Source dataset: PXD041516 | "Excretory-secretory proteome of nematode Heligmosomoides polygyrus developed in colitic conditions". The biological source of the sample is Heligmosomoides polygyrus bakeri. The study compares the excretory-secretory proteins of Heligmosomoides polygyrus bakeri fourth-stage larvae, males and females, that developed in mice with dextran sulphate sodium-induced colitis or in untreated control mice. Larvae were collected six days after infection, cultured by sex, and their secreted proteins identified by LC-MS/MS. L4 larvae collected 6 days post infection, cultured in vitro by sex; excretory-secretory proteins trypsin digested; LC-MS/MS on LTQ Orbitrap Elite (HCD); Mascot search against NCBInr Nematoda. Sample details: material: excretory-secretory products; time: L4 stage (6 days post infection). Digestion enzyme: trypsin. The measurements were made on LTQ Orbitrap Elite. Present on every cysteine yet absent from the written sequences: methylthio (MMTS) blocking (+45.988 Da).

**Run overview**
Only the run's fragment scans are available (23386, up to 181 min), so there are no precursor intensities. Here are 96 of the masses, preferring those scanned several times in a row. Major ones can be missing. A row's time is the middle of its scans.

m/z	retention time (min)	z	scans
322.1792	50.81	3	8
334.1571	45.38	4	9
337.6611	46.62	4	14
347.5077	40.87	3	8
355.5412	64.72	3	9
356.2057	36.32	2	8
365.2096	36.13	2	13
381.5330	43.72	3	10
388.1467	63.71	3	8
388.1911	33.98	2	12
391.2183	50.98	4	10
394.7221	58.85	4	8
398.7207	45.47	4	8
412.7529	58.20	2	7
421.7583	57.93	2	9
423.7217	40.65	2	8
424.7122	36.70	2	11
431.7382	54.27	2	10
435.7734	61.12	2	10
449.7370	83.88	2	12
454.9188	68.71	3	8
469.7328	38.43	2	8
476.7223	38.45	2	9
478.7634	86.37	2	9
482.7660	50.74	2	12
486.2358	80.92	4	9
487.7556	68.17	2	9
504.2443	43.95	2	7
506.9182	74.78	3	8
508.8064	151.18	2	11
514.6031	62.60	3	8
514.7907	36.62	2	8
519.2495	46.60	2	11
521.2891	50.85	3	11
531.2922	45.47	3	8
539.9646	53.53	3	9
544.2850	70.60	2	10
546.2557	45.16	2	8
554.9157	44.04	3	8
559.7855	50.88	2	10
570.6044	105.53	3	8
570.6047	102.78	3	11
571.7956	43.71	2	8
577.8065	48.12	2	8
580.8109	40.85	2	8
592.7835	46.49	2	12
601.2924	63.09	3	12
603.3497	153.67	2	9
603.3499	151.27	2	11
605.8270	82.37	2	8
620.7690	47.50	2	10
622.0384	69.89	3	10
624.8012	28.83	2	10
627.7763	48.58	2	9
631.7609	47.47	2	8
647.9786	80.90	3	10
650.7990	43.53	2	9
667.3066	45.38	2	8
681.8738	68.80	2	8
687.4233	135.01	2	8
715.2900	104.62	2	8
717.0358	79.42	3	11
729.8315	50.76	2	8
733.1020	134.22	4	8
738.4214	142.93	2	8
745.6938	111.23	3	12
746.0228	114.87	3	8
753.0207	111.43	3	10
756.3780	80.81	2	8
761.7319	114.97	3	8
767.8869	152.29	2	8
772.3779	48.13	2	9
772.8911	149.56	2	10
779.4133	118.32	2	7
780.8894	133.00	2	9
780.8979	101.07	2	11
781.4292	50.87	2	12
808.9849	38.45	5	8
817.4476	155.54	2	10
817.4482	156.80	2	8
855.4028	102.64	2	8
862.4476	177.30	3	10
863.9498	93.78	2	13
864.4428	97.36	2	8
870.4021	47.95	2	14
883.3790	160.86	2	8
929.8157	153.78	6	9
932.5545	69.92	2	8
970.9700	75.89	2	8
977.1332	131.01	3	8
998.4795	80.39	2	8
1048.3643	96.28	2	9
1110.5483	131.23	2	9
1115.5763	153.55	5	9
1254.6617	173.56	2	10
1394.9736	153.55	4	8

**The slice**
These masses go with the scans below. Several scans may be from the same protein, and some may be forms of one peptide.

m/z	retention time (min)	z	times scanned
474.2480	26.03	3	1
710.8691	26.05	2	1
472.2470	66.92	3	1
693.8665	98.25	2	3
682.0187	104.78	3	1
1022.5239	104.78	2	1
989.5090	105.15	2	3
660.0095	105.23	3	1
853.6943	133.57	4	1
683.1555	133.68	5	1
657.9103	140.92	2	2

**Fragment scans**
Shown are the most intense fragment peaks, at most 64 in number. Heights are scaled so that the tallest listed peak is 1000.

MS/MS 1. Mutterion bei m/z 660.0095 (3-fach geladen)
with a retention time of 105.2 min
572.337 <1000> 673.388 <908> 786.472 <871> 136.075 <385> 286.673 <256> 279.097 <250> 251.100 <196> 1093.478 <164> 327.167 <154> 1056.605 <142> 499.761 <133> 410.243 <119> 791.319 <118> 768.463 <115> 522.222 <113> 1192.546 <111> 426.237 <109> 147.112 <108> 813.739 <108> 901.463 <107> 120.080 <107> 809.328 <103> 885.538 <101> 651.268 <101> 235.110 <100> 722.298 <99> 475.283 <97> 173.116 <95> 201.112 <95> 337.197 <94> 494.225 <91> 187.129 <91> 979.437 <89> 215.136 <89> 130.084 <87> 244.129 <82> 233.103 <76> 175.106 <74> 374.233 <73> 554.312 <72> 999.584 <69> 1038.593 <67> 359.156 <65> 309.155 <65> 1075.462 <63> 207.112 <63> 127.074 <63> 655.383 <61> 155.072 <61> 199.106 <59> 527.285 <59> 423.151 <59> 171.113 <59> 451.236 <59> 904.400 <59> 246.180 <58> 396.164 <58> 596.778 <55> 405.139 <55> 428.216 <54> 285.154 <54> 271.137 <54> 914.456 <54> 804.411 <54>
Interpretation: YDSGVEASLGNVLTPTQVK
ID confidence: 99%
From: Phosphatidylethanolamine-binding protein (A0A183F387)
Assigned peaks: 572.337 is y5, 673.388 is y6, 786.472 is y7, 136.075 is immonium Y, 286.673 is y5(2+), 279.097 is b2, 251.100 is a2, 1093.478 is b11, 327.167 is int. PTQ, 1056.605 is y10, 791.319 is b8-H2O, 768.463 is y7-H2O, 522.222 is b5, 1192.546 is b12, 426.237 is int. PTQV, 147.112 is y1, 809.328 is b8, 885.538 is y8, 651.268 is b6, 722.298 is b7, 475.283 is y4, 337.197 is y6(2+), 494.225 is a5, 979.437 is b10, 130.084 is y1-NH3, 244.129 is int. SGV, 999.584 is y9, 1038.593 is y10-H2O, 359.156 is int. DSGV, 309.155 is int. PTQ-H2O, 1075.462 is b11-H2O, 655.383 is y6-H2O, 199.106 is int. TP, 423.151 is b4, 171.113 is int. LG, 904.400 is b9-H2O, 246.180 is y2, 405.139 is b4-H2O, 428.216 is int. TPTQ, 285.154 is int. LGN

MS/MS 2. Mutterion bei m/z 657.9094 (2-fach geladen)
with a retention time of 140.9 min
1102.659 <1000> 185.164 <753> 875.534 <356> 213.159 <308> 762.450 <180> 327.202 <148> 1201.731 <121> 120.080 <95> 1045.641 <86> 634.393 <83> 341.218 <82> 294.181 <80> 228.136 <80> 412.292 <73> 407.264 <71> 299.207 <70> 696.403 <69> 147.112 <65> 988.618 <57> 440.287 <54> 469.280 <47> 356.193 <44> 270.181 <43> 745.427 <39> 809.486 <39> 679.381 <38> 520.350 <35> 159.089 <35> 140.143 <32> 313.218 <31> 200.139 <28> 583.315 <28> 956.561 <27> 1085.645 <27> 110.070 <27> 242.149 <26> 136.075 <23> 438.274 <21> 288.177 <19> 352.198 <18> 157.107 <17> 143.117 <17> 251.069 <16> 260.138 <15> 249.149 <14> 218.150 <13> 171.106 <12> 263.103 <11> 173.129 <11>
Interpretation: IVGGIIQNILFK
ID confidence: 99%
From: Peroxinectin (A0A183FG14)
Assigned peaks: 1102.659 is y10, 185.164 is a2, 875.534 is y7, 213.159 is b2, 762.450 is y6, 327.202 is b4, 1201.731 is y11, 120.080 is immonium F, 1045.641 is y9, 634.393 is y5, 341.218 is int. NIL, 294.181 is y2, 228.136 is int. NI, 412.292 is a5, 407.264 is y3, 299.207 is a4, 147.112 is y1, 988.618 is y8, 440.287 is b5, 469.280 is int. IIQN, 356.193 is int. IQN, 270.181 is b3, 745.427 is y6-NH3, 520.350 is y4, 200.139 is int. NI-CO, 1085.645 is y10-NH3, 242.149 is int. IQ, 438.274 is y7(2+)

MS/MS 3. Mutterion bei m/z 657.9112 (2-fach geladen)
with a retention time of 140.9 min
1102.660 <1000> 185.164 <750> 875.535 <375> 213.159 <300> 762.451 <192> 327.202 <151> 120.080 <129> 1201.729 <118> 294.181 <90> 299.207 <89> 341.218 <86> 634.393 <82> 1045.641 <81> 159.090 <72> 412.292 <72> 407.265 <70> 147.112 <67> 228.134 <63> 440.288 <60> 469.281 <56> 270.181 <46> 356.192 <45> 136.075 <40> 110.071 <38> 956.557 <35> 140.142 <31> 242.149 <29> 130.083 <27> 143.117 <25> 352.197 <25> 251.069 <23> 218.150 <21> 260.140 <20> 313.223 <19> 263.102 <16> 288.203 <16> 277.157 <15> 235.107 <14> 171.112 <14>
Same precursor as scan 2 and at about the same time. The peaks in common include scan 2's y2, y3, y5, y6, y7, y9, y10 and y11.
Interpretation: IVGGIIQNILFK
ID confidence: 99%
From: Peroxinectin (A0A183FG14)
Assigned peaks: 1102.660 is y10, 185.164 is a2, 875.535 is y7, 213.159 is b2, 762.451 is y6, 327.202 is b4, 120.080 is immonium F, 1201.729 is y11, 294.181 is y2, 299.207 is a4, 341.218 is int. NIL, 634.393 is y5, 1045.641 is y9, 412.292 is a5, 407.265 is y3, 147.112 is y1, 228.134 is int. NI, 440.288 is b5, 270.181 is b3, 356.192 is int. IQN, 242.149 is int. IQ, 143.117 is int. GI-CO, 277.157 is y2-NH3, 171.112 is int. GI

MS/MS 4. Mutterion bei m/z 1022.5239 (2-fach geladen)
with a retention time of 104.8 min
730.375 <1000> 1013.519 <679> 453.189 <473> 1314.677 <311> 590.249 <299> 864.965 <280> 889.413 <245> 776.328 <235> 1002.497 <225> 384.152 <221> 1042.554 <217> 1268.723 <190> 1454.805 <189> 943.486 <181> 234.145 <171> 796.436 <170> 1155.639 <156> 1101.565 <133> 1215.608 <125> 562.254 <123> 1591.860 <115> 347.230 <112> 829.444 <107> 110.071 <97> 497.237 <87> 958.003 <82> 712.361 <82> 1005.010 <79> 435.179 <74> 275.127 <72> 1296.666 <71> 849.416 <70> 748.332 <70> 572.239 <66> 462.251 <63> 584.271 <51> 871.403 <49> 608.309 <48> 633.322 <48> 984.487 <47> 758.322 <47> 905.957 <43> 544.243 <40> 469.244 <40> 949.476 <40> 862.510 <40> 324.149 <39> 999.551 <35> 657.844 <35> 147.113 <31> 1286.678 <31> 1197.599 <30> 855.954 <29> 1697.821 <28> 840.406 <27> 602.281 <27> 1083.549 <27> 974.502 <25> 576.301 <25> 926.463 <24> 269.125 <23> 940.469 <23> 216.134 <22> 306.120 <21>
Interpretation: EWHHWLIVNVPGNDISK
ID confidence: 99%
From: Phosphatidylethanolamine-binding protein (A0A183F387)
Assigned peaks: 730.375 is y7, 1013.519 is parent-H2O(2+), 453.189 is b3, 1314.677 is b10, 590.249 is b4, 864.965 is y15(2+), 889.413 is b6, 776.328 is b5, 1002.497 is b7, 384.152 is int. PGND, 1042.554 is y10, 1268.723 is y12, 1454.805 is y13, 943.486 is y9, 234.145 is y2, 796.436 is y14(2+), 1155.639 is y11, 1101.565 is b8, 1215.608 is b9, 562.254 is a4, 1591.860 is y14, 347.230 is y3, 829.444 is y8, 110.071 is immonium H, 497.237 is int. PGNDI, 958.003 is y16(2+), 712.361 is y7-H2O, 435.179 is b3-H2O, 275.127 is int. HH, 1296.666 is b10-H2O, 849.416 is b14(2+), 748.332 is a5, 572.239 is b4-H2O, 584.271 is int. PGNDIS, 871.403 is b6-H2O, 608.309 is b9(2+), 633.322 is y6, 984.487 is b7-H2O, 758.322 is b5-H2O, 905.957 is b15(2+), 949.476 is b16(2+), 324.149 is int. WH, 657.844 is b10(2+), 147.113 is y1, 1286.678 is a10, 1197.599 is b9-H2O, 855.954 is y15-H2O(2+), 1697.821 is b14, 840.406 is b14-H2O(2+), 1083.549 is b8-H2O, 974.502 is a7, 576.301 is y5, 926.463 is y9-NH3, 269.125 is int. PGN, 940.469 is b16-H2O(2+), 216.134 is y2-H2O

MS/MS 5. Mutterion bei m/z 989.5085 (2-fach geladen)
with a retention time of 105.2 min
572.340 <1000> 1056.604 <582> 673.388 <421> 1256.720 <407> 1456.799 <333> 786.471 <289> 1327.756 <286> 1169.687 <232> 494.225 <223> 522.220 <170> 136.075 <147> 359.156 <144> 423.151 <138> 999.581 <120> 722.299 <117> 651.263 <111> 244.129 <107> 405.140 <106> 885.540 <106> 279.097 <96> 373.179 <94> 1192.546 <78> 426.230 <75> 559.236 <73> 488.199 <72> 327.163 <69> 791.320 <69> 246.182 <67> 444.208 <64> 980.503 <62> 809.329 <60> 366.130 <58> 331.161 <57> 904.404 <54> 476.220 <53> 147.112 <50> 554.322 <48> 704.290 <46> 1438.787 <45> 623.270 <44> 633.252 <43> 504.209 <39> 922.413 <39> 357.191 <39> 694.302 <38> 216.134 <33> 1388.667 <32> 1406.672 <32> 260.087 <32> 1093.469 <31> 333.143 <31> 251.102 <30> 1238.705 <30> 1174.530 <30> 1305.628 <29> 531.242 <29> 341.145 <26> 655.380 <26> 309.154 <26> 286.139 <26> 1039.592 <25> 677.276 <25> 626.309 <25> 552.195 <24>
The same neutral mass as scan 1, at another charge and at about the same time. Recurring here: that scan's y1, y2, y5, y6, y7, y8, y9 and y10.
Interpretation: YDSGVEASLGNVLTPTQVK
ID confidence: 99%
From: Phosphatidylethanolamine-binding protein (A0A183F387)
Assigned peaks: 572.340 is y5, 1056.604 is y10, 673.388 is y6, 1256.720 is y12, 1456.799 is y14, 786.471 is y7, 1327.756 is y13, 1169.687 is y11, 494.225 is a5, 522.220 is b5, 136.075 is immonium Y, 359.156 is int. DSGV, 423.151 is b4, 999.581 is y9, 722.299 is b7, 651.263 is b6, 244.129 is int. SGV, 405.140 is b4-H2O, 885.540 is y8, 279.097 is b2, 1192.546 is b12, 327.163 is int. PTQ, 791.320 is b8-H2O, 246.182 is y2, 980.503 is parent-H2O(2+), 809.329 is b8, 366.130 is b3, 904.404 is b9-H2O, 147.112 is y1, 704.290 is b7-H2O, 1438.787 is y14-H2O, 623.270 is a6, 633.252 is b6-H2O, 504.209 is b5-H2O, 922.413 is b9, 694.302 is a7, 1388.667 is b14-H2O, 1406.672 is b14, 260.087 is int. DSG, 1093.469 is b11, 251.102 is a2, 1238.705 is y12-H2O, 1174.530 is b12-H2O, 1305.628 is b13, 655.380 is y6-H2O, 309.154 is int. PTQ-H2O, 286.139 is int. GVE

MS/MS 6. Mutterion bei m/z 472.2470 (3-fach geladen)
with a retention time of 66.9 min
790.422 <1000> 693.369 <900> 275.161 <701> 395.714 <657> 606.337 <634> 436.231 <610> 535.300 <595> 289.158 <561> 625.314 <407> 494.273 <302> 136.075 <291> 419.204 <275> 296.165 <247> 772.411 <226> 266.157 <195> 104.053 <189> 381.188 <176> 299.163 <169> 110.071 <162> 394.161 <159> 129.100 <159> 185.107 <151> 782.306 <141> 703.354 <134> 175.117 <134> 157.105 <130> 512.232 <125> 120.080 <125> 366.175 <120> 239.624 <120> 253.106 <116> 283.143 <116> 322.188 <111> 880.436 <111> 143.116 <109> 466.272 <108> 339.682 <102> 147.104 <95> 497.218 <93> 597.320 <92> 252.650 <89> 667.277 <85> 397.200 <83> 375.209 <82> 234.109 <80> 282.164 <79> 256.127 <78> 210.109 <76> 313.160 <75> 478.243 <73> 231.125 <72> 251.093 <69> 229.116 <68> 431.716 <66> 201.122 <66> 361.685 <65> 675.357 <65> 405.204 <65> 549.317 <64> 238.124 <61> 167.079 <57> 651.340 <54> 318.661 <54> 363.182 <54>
Interpretation: KHDIMPSAVNFR
ID confidence: 99%
From: PNP_UDP_1 domain-containing protein (HPBE_LOCUS27008, A0A183GWD9)
Assigned peaks: 790.422 is y7, 693.369 is y6, 395.714 is y7(2+), 606.337 is y5, 436.231 is y3, 535.300 is y4, 625.314 is b5, 494.273 is b4, 419.204 is y3-NH3, 772.411 is y7-H2O, 104.053 is immonium M, 381.188 is b3, 110.071 is immonium H, 175.117 is y1, 120.080 is immonium F, 366.175 is int. HDI, 322.188 is y2, 880.436 is b8, 497.218 is int. HDIM, 597.320 is a5, 256.127 is int. PSA, 313.160 is b5(2+), 431.716 is b8-H2O(2+), 361.685 is b6(2+), 675.357 is y6-H2O, 405.204 is b7(2+), 363.182 is b3-H2O

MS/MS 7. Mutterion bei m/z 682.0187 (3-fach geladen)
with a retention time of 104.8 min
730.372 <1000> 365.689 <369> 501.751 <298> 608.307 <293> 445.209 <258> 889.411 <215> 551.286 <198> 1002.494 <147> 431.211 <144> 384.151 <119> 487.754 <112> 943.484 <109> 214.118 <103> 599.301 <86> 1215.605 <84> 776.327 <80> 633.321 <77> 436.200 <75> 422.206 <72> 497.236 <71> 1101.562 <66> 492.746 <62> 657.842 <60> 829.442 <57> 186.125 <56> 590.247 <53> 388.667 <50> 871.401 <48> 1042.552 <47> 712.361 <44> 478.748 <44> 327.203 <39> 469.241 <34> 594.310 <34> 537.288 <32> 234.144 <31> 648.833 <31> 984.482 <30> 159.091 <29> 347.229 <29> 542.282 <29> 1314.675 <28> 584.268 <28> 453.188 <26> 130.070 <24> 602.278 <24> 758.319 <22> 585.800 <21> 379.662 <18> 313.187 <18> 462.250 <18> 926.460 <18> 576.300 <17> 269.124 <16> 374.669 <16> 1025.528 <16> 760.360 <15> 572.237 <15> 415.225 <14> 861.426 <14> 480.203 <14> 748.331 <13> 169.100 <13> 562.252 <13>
Same neutral mass as scan 4, at another charge and at about the same time. Recurring here: scan 4's y2, y3, y5, y6, y7, y8, y9 and y10.
Interpretation: EWHHWLIVNVPGNDISK
ID confidence: 99%
From: Phosphatidylethanolamine-binding protein (A0A183F387)
Assigned peaks: 730.372 is y7, 365.689 is y7(2+), 501.751 is b7(2+), 608.307 is b9(2+), 445.209 is b6(2+), 889.411 is b6, 551.286 is b8(2+), 1002.494 is b7, 384.151 is int. PGND, 943.484 is y9, 214.118 is int. VN, 599.301 is b9-H2O(2+), 1215.605 is b9, 776.327 is b5, 633.321 is y6, 436.200 is b6-H2O(2+), 497.236 is int. PGNDI, 1101.562 is b8, 492.746 is b7-H2O(2+), 657.842 is b10(2+), 829.442 is y8, 186.125 is int. VN-CO, 590.247 is b4, 388.667 is b5(2+), 871.401 is b6-H2O, 1042.552 is y10, 712.361 is y7-H2O, 327.203 is int. IVN, 234.144 is y2, 648.833 is b10-H2O(2+), 984.482 is b7-H2O, 159.091 is immonium W, 347.229 is y3, 542.282 is b8-H2O(2+), 1314.675 is b10, 584.268 is int. PGNDIS, 453.188 is b3, 758.319 is b5-H2O, 379.662 is b5-H2O(2+), 313.187 is int. VNV, 926.460 is y9-NH3, 576.300 is y5, 269.124 is int. PGN, 1025.528 is y10-NH3, 572.237 is b4-H2O, 415.225 is y8(2+), 748.331 is a5, 562.252 is a4

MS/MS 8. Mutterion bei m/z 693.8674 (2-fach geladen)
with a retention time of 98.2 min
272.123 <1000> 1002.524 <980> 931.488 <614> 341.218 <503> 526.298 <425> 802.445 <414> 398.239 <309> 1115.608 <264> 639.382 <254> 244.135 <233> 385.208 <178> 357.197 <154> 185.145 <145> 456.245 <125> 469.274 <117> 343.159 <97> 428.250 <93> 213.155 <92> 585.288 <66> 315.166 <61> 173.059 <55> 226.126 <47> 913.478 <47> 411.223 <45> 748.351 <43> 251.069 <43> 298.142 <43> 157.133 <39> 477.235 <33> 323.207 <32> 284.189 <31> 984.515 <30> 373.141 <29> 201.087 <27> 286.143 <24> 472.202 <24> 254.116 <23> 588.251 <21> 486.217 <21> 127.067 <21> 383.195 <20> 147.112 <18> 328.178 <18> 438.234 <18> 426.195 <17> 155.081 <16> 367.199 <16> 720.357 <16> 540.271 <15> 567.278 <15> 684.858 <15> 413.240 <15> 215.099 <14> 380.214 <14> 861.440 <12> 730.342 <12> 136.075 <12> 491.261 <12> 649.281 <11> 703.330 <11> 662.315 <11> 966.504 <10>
Interpretation: GDVLAEYIGAGPPK
ID confidence: 99%
From: Phosphatidylethanolamine-binding protein (A0A183F387)
Assigned peaks: 272.123 is b3, 1002.524 is y10, 931.488 is y9, 341.218 is y3, 526.298 is y6, 802.445 is y8, 398.239 is y4, 1115.608 is y11, 639.382 is y7, 385.208 is b4, 456.245 is b5, 469.274 is y5, 428.250 is a5, 585.288 is b6, 913.478 is y9-H2O, 748.351 is b7, 477.235 is int. LAEY, 323.207 is y3-H2O, 984.515 is y10-H2O, 201.087 is int. AE, 254.116 is b3-H2O, 147.112 is y1, 438.234 is b5-H2O, 155.081 is int. GP, 367.199 is b4-H2O, 720.357 is a7, 567.278 is b6-H2O, 684.858 is parent-H2O(2+), 413.240 is int. VLAE, 861.440 is b8, 730.342 is b7-H2O, 136.075 is immonium Y

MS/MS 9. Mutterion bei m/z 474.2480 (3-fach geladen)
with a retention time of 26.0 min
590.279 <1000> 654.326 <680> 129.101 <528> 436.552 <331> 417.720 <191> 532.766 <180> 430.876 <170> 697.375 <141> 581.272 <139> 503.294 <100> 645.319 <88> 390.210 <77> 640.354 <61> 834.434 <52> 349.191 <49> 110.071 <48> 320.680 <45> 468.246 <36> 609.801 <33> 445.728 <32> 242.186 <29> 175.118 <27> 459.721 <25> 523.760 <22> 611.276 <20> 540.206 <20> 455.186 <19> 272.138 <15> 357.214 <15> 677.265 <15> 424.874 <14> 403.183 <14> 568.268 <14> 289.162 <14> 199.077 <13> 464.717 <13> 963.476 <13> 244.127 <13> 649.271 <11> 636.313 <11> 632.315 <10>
Interpretation: IKDTEHGHLTNR
ID confidence: 99%
From: Phosphatidylethanolamine-binding protein (A0A183F387)
Assigned peaks: 590.279 is y10(2+), 654.326 is y11(2+), 436.552 is y11(3+), 417.720 is y7(2+), 532.766 is y9(2+), 697.375 is y6, 581.272 is y10-H2O(2+), 503.294 is y4, 645.319 is y11-H2O(2+), 390.210 is y3, 640.354 is y5, 834.434 is y7, 349.191 is y6(2+), 110.071 is immonium H, 320.680 is y5(2+), 468.246 is parent-H2O(3+), 242.186 is b2, 175.118 is y1, 459.721 is b8(2+), 523.760 is y9-H2O(2+), 272.138 is y2-NH3, 357.214 is b3, 289.162 is y2, 963.476 is y8, 244.127 is int. KD

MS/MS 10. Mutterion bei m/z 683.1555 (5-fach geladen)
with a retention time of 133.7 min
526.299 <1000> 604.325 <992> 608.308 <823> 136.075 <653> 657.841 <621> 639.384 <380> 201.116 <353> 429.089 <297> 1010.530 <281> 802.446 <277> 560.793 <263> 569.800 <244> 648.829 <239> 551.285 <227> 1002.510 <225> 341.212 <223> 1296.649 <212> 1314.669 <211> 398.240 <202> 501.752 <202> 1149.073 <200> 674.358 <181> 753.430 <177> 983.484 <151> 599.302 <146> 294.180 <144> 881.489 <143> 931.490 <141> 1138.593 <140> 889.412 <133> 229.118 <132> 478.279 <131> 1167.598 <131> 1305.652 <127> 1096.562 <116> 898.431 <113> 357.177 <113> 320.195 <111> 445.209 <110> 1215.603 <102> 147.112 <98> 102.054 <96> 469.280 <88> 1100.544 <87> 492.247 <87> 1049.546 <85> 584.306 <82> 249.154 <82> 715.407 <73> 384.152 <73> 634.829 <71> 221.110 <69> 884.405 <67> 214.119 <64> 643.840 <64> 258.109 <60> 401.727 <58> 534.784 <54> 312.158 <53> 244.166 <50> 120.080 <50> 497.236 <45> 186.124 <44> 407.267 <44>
Compared with scan 7, the neutral mass is about 1367.71 Da heavier. The peaks in common include scan 7's b6, b6(2+), b7(2+), b8(2+), b9, b9(2+), b10 and b10(2+). Shifted by that mass, divided by the ion's charge: that scan's y7(2+) to 1049.546 (y21(2+) here).
Interpretation: EWHHWLIVNVPGNDISKGDVLAEYIGAGPPK
ID confidence: 99%
From: Phosphatidylethanolamine-binding protein (A0A183F387)
Assigned peaks: 526.299 is y6, 608.308 is b9(2+), 136.075 is immonium Y, 657.841 is b10(2+), 639.384 is y7, 802.446 is y8, 551.285 is b8(2+), 1314.669 is b10, 398.240 is y4, 501.752 is b7(2+), 1149.073 is b20(2+), 599.302 is b9-H2O(2+), 931.490 is y9, 889.412 is b6, 229.118 is int. DI, 1305.652 is b23(2+), 320.195 is y7(2+), 445.209 is b6(2+), 1215.603 is b9, 147.112 is y1, 102.054 is a1, 469.280 is y5, 1049.546 is y21(2+), 384.152 is int. PGND, 214.119 is int. VN, 401.727 is y8(2+), 244.166 is y2, 497.236 is int. PGNDI, 186.124 is int. KG

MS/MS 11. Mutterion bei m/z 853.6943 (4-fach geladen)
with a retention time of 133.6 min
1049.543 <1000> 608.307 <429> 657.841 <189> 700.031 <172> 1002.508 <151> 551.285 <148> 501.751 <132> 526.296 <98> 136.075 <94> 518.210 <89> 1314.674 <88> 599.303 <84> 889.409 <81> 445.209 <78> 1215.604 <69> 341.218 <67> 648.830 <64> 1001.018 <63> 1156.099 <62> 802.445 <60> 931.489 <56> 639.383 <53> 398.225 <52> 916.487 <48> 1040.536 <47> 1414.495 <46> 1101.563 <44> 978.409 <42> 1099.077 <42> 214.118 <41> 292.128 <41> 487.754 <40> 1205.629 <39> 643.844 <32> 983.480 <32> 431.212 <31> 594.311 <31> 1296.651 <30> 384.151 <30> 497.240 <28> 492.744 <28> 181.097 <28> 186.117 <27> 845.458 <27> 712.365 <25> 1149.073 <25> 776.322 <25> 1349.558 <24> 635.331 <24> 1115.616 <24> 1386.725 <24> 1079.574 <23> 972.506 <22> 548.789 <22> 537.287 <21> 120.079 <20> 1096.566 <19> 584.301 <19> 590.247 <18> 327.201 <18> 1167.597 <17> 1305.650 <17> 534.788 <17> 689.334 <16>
The same neutral mass as scan 10, in a different charge state and at about the same time. The peaks in common include that scan's b10(2+), b20(2+), b23(2+), y6, y7, y8, y9 and y21(2+).
Interpretation: EWHHWLIVNVPGNDISKGDVLAEYIGAGPPK
ID confidence: 99%
From: Phosphatidylethanolamine-binding protein (A0A183F387)
Assigned peaks: 1049.543 is y21(2+), 608.307 is b9(2+), 657.841 is b10(2+), 700.031 is y21(3+), 551.285 is b8(2+), 501.751 is b7(2+), 526.296 is y6, 136.075 is immonium Y, 1314.674 is b10, 599.303 is b9-H2O(2+), 889.409 is b6, 445.209 is b6(2+), 1215.604 is b9, 341.218 is y3, 648.830 is b10-H2O(2+), 1001.018 is y20(2+), 1156.099 is y23(2+), 802.445 is y8, 931.489 is y9, 639.383 is y7, 1040.536 is y21-H2O(2+), 1101.563 is b8, 1099.077 is y22(2+), 214.118 is int. VN, 1205.629 is b21(2+), 384.151 is int. PGND, 492.744 is b7-H2O(2+), 1149.073 is b20(2+), 776.322 is b5, 1115.616 is y11, 1386.725 is y14, 972.506 is y19(2+), 590.247 is b4, 327.201 is int. IVN, 1305.650 is b23(2+)

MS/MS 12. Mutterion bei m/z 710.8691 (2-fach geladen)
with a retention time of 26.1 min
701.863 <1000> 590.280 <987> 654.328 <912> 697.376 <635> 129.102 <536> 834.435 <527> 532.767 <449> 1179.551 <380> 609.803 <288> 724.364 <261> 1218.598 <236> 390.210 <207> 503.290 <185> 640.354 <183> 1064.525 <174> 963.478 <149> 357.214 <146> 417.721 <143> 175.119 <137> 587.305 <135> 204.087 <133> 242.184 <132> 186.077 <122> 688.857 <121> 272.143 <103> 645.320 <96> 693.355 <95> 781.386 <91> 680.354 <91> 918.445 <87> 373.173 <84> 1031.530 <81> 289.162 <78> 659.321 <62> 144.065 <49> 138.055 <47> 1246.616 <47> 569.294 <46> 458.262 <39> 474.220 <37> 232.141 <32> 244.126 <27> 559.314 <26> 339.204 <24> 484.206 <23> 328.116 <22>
The same neutral mass as scan 9, in a different charge state and at about the same time. Shared peaks include scan 9's y5, y6, y7, y7(2+), y8, y9(2+), y10(2+) and y11(2+).
Interpretation: IKDTEHGHLTNR
ID confidence: 99%
From: Phosphatidylethanolamine-binding protein (A0A183F387)
Assigned peaks: 701.863 is parent-H2O(2+), 590.280 is y10(2+), 654.328 is y11(2+), 697.376 is y6, 834.435 is y7, 532.767 is y9(2+), 1179.551 is y10, 724.364 is b6, 390.210 is y3, 503.290 is y4, 640.354 is y5, 1064.525 is y9, 963.478 is y8, 357.214 is b3, 417.721 is y7(2+), 175.119 is y1, 587.305 is b5, 242.184 is b2, 645.320 is y11-H2O(2+), 781.386 is b7, 680.354 is y6-NH3, 918.445 is b8, 1031.530 is b9, 289.162 is y2, 1246.616 is b11, 569.294 is b5-H2O, 458.262 is b4, 474.220 is int. KDTE, 559.314 is a5, 339.204 is b3-H2O

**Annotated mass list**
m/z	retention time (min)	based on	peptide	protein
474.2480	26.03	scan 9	IKDTEHGHLTNR	Phosphatidylethanolamine-binding protein (A0A183F387)
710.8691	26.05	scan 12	IKDTEHGHLTNR	Phosphatidylethanolamine-binding protein (A0A183F387)
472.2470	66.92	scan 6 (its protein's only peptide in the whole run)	KHDIMPSAVNFR	PNP_UDP_1 domain-containing protein (A0A183GWD9) (rests on one peptide)
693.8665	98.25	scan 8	GDVLAEYIGAGPPK	Phosphatidylethanolamine-binding protein (A0A183F387)
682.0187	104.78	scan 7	EWHHWLIVNVPGNDISK	Phosphatidylethanolamine-binding protein (A0A183F387)
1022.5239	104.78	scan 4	EWHHWLIVNVPGNDISK	Phosphatidylethanolamine-binding protein (A0A183F387)
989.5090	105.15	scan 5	YDSGVEASLGNVLTPTQVK	Phosphatidylethanolamine-binding protein (A0A183F387)
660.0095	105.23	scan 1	YDSGVEASLGNVLTPTQVK	Phosphatidylethanolamine-binding protein (A0A183F387)
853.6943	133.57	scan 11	EWHHWLIVNVPGNDISKGDVLAEYIGAGPPK	Phosphatidylethanolamine-binding protein (A0A183F387)
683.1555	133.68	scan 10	EWHHWLIVNVPGNDISKGDVLAEYIGAGPPK	Phosphatidylethanolamine-binding protein (A0A183F387)
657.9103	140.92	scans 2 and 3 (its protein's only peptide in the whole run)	IVGGIIQNILFK	Peroxinectin (A0A183FG14) (rests on one peptide)

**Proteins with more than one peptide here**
- Scans 1, 4, 5, 7, 8, 9, 10, 11 and 12: 5 peptides of Phosphatidylethanolamine-binding protein (A0A183F387). These scans cover residues 35-53, 97-127 and 145-156 of its 201 residues.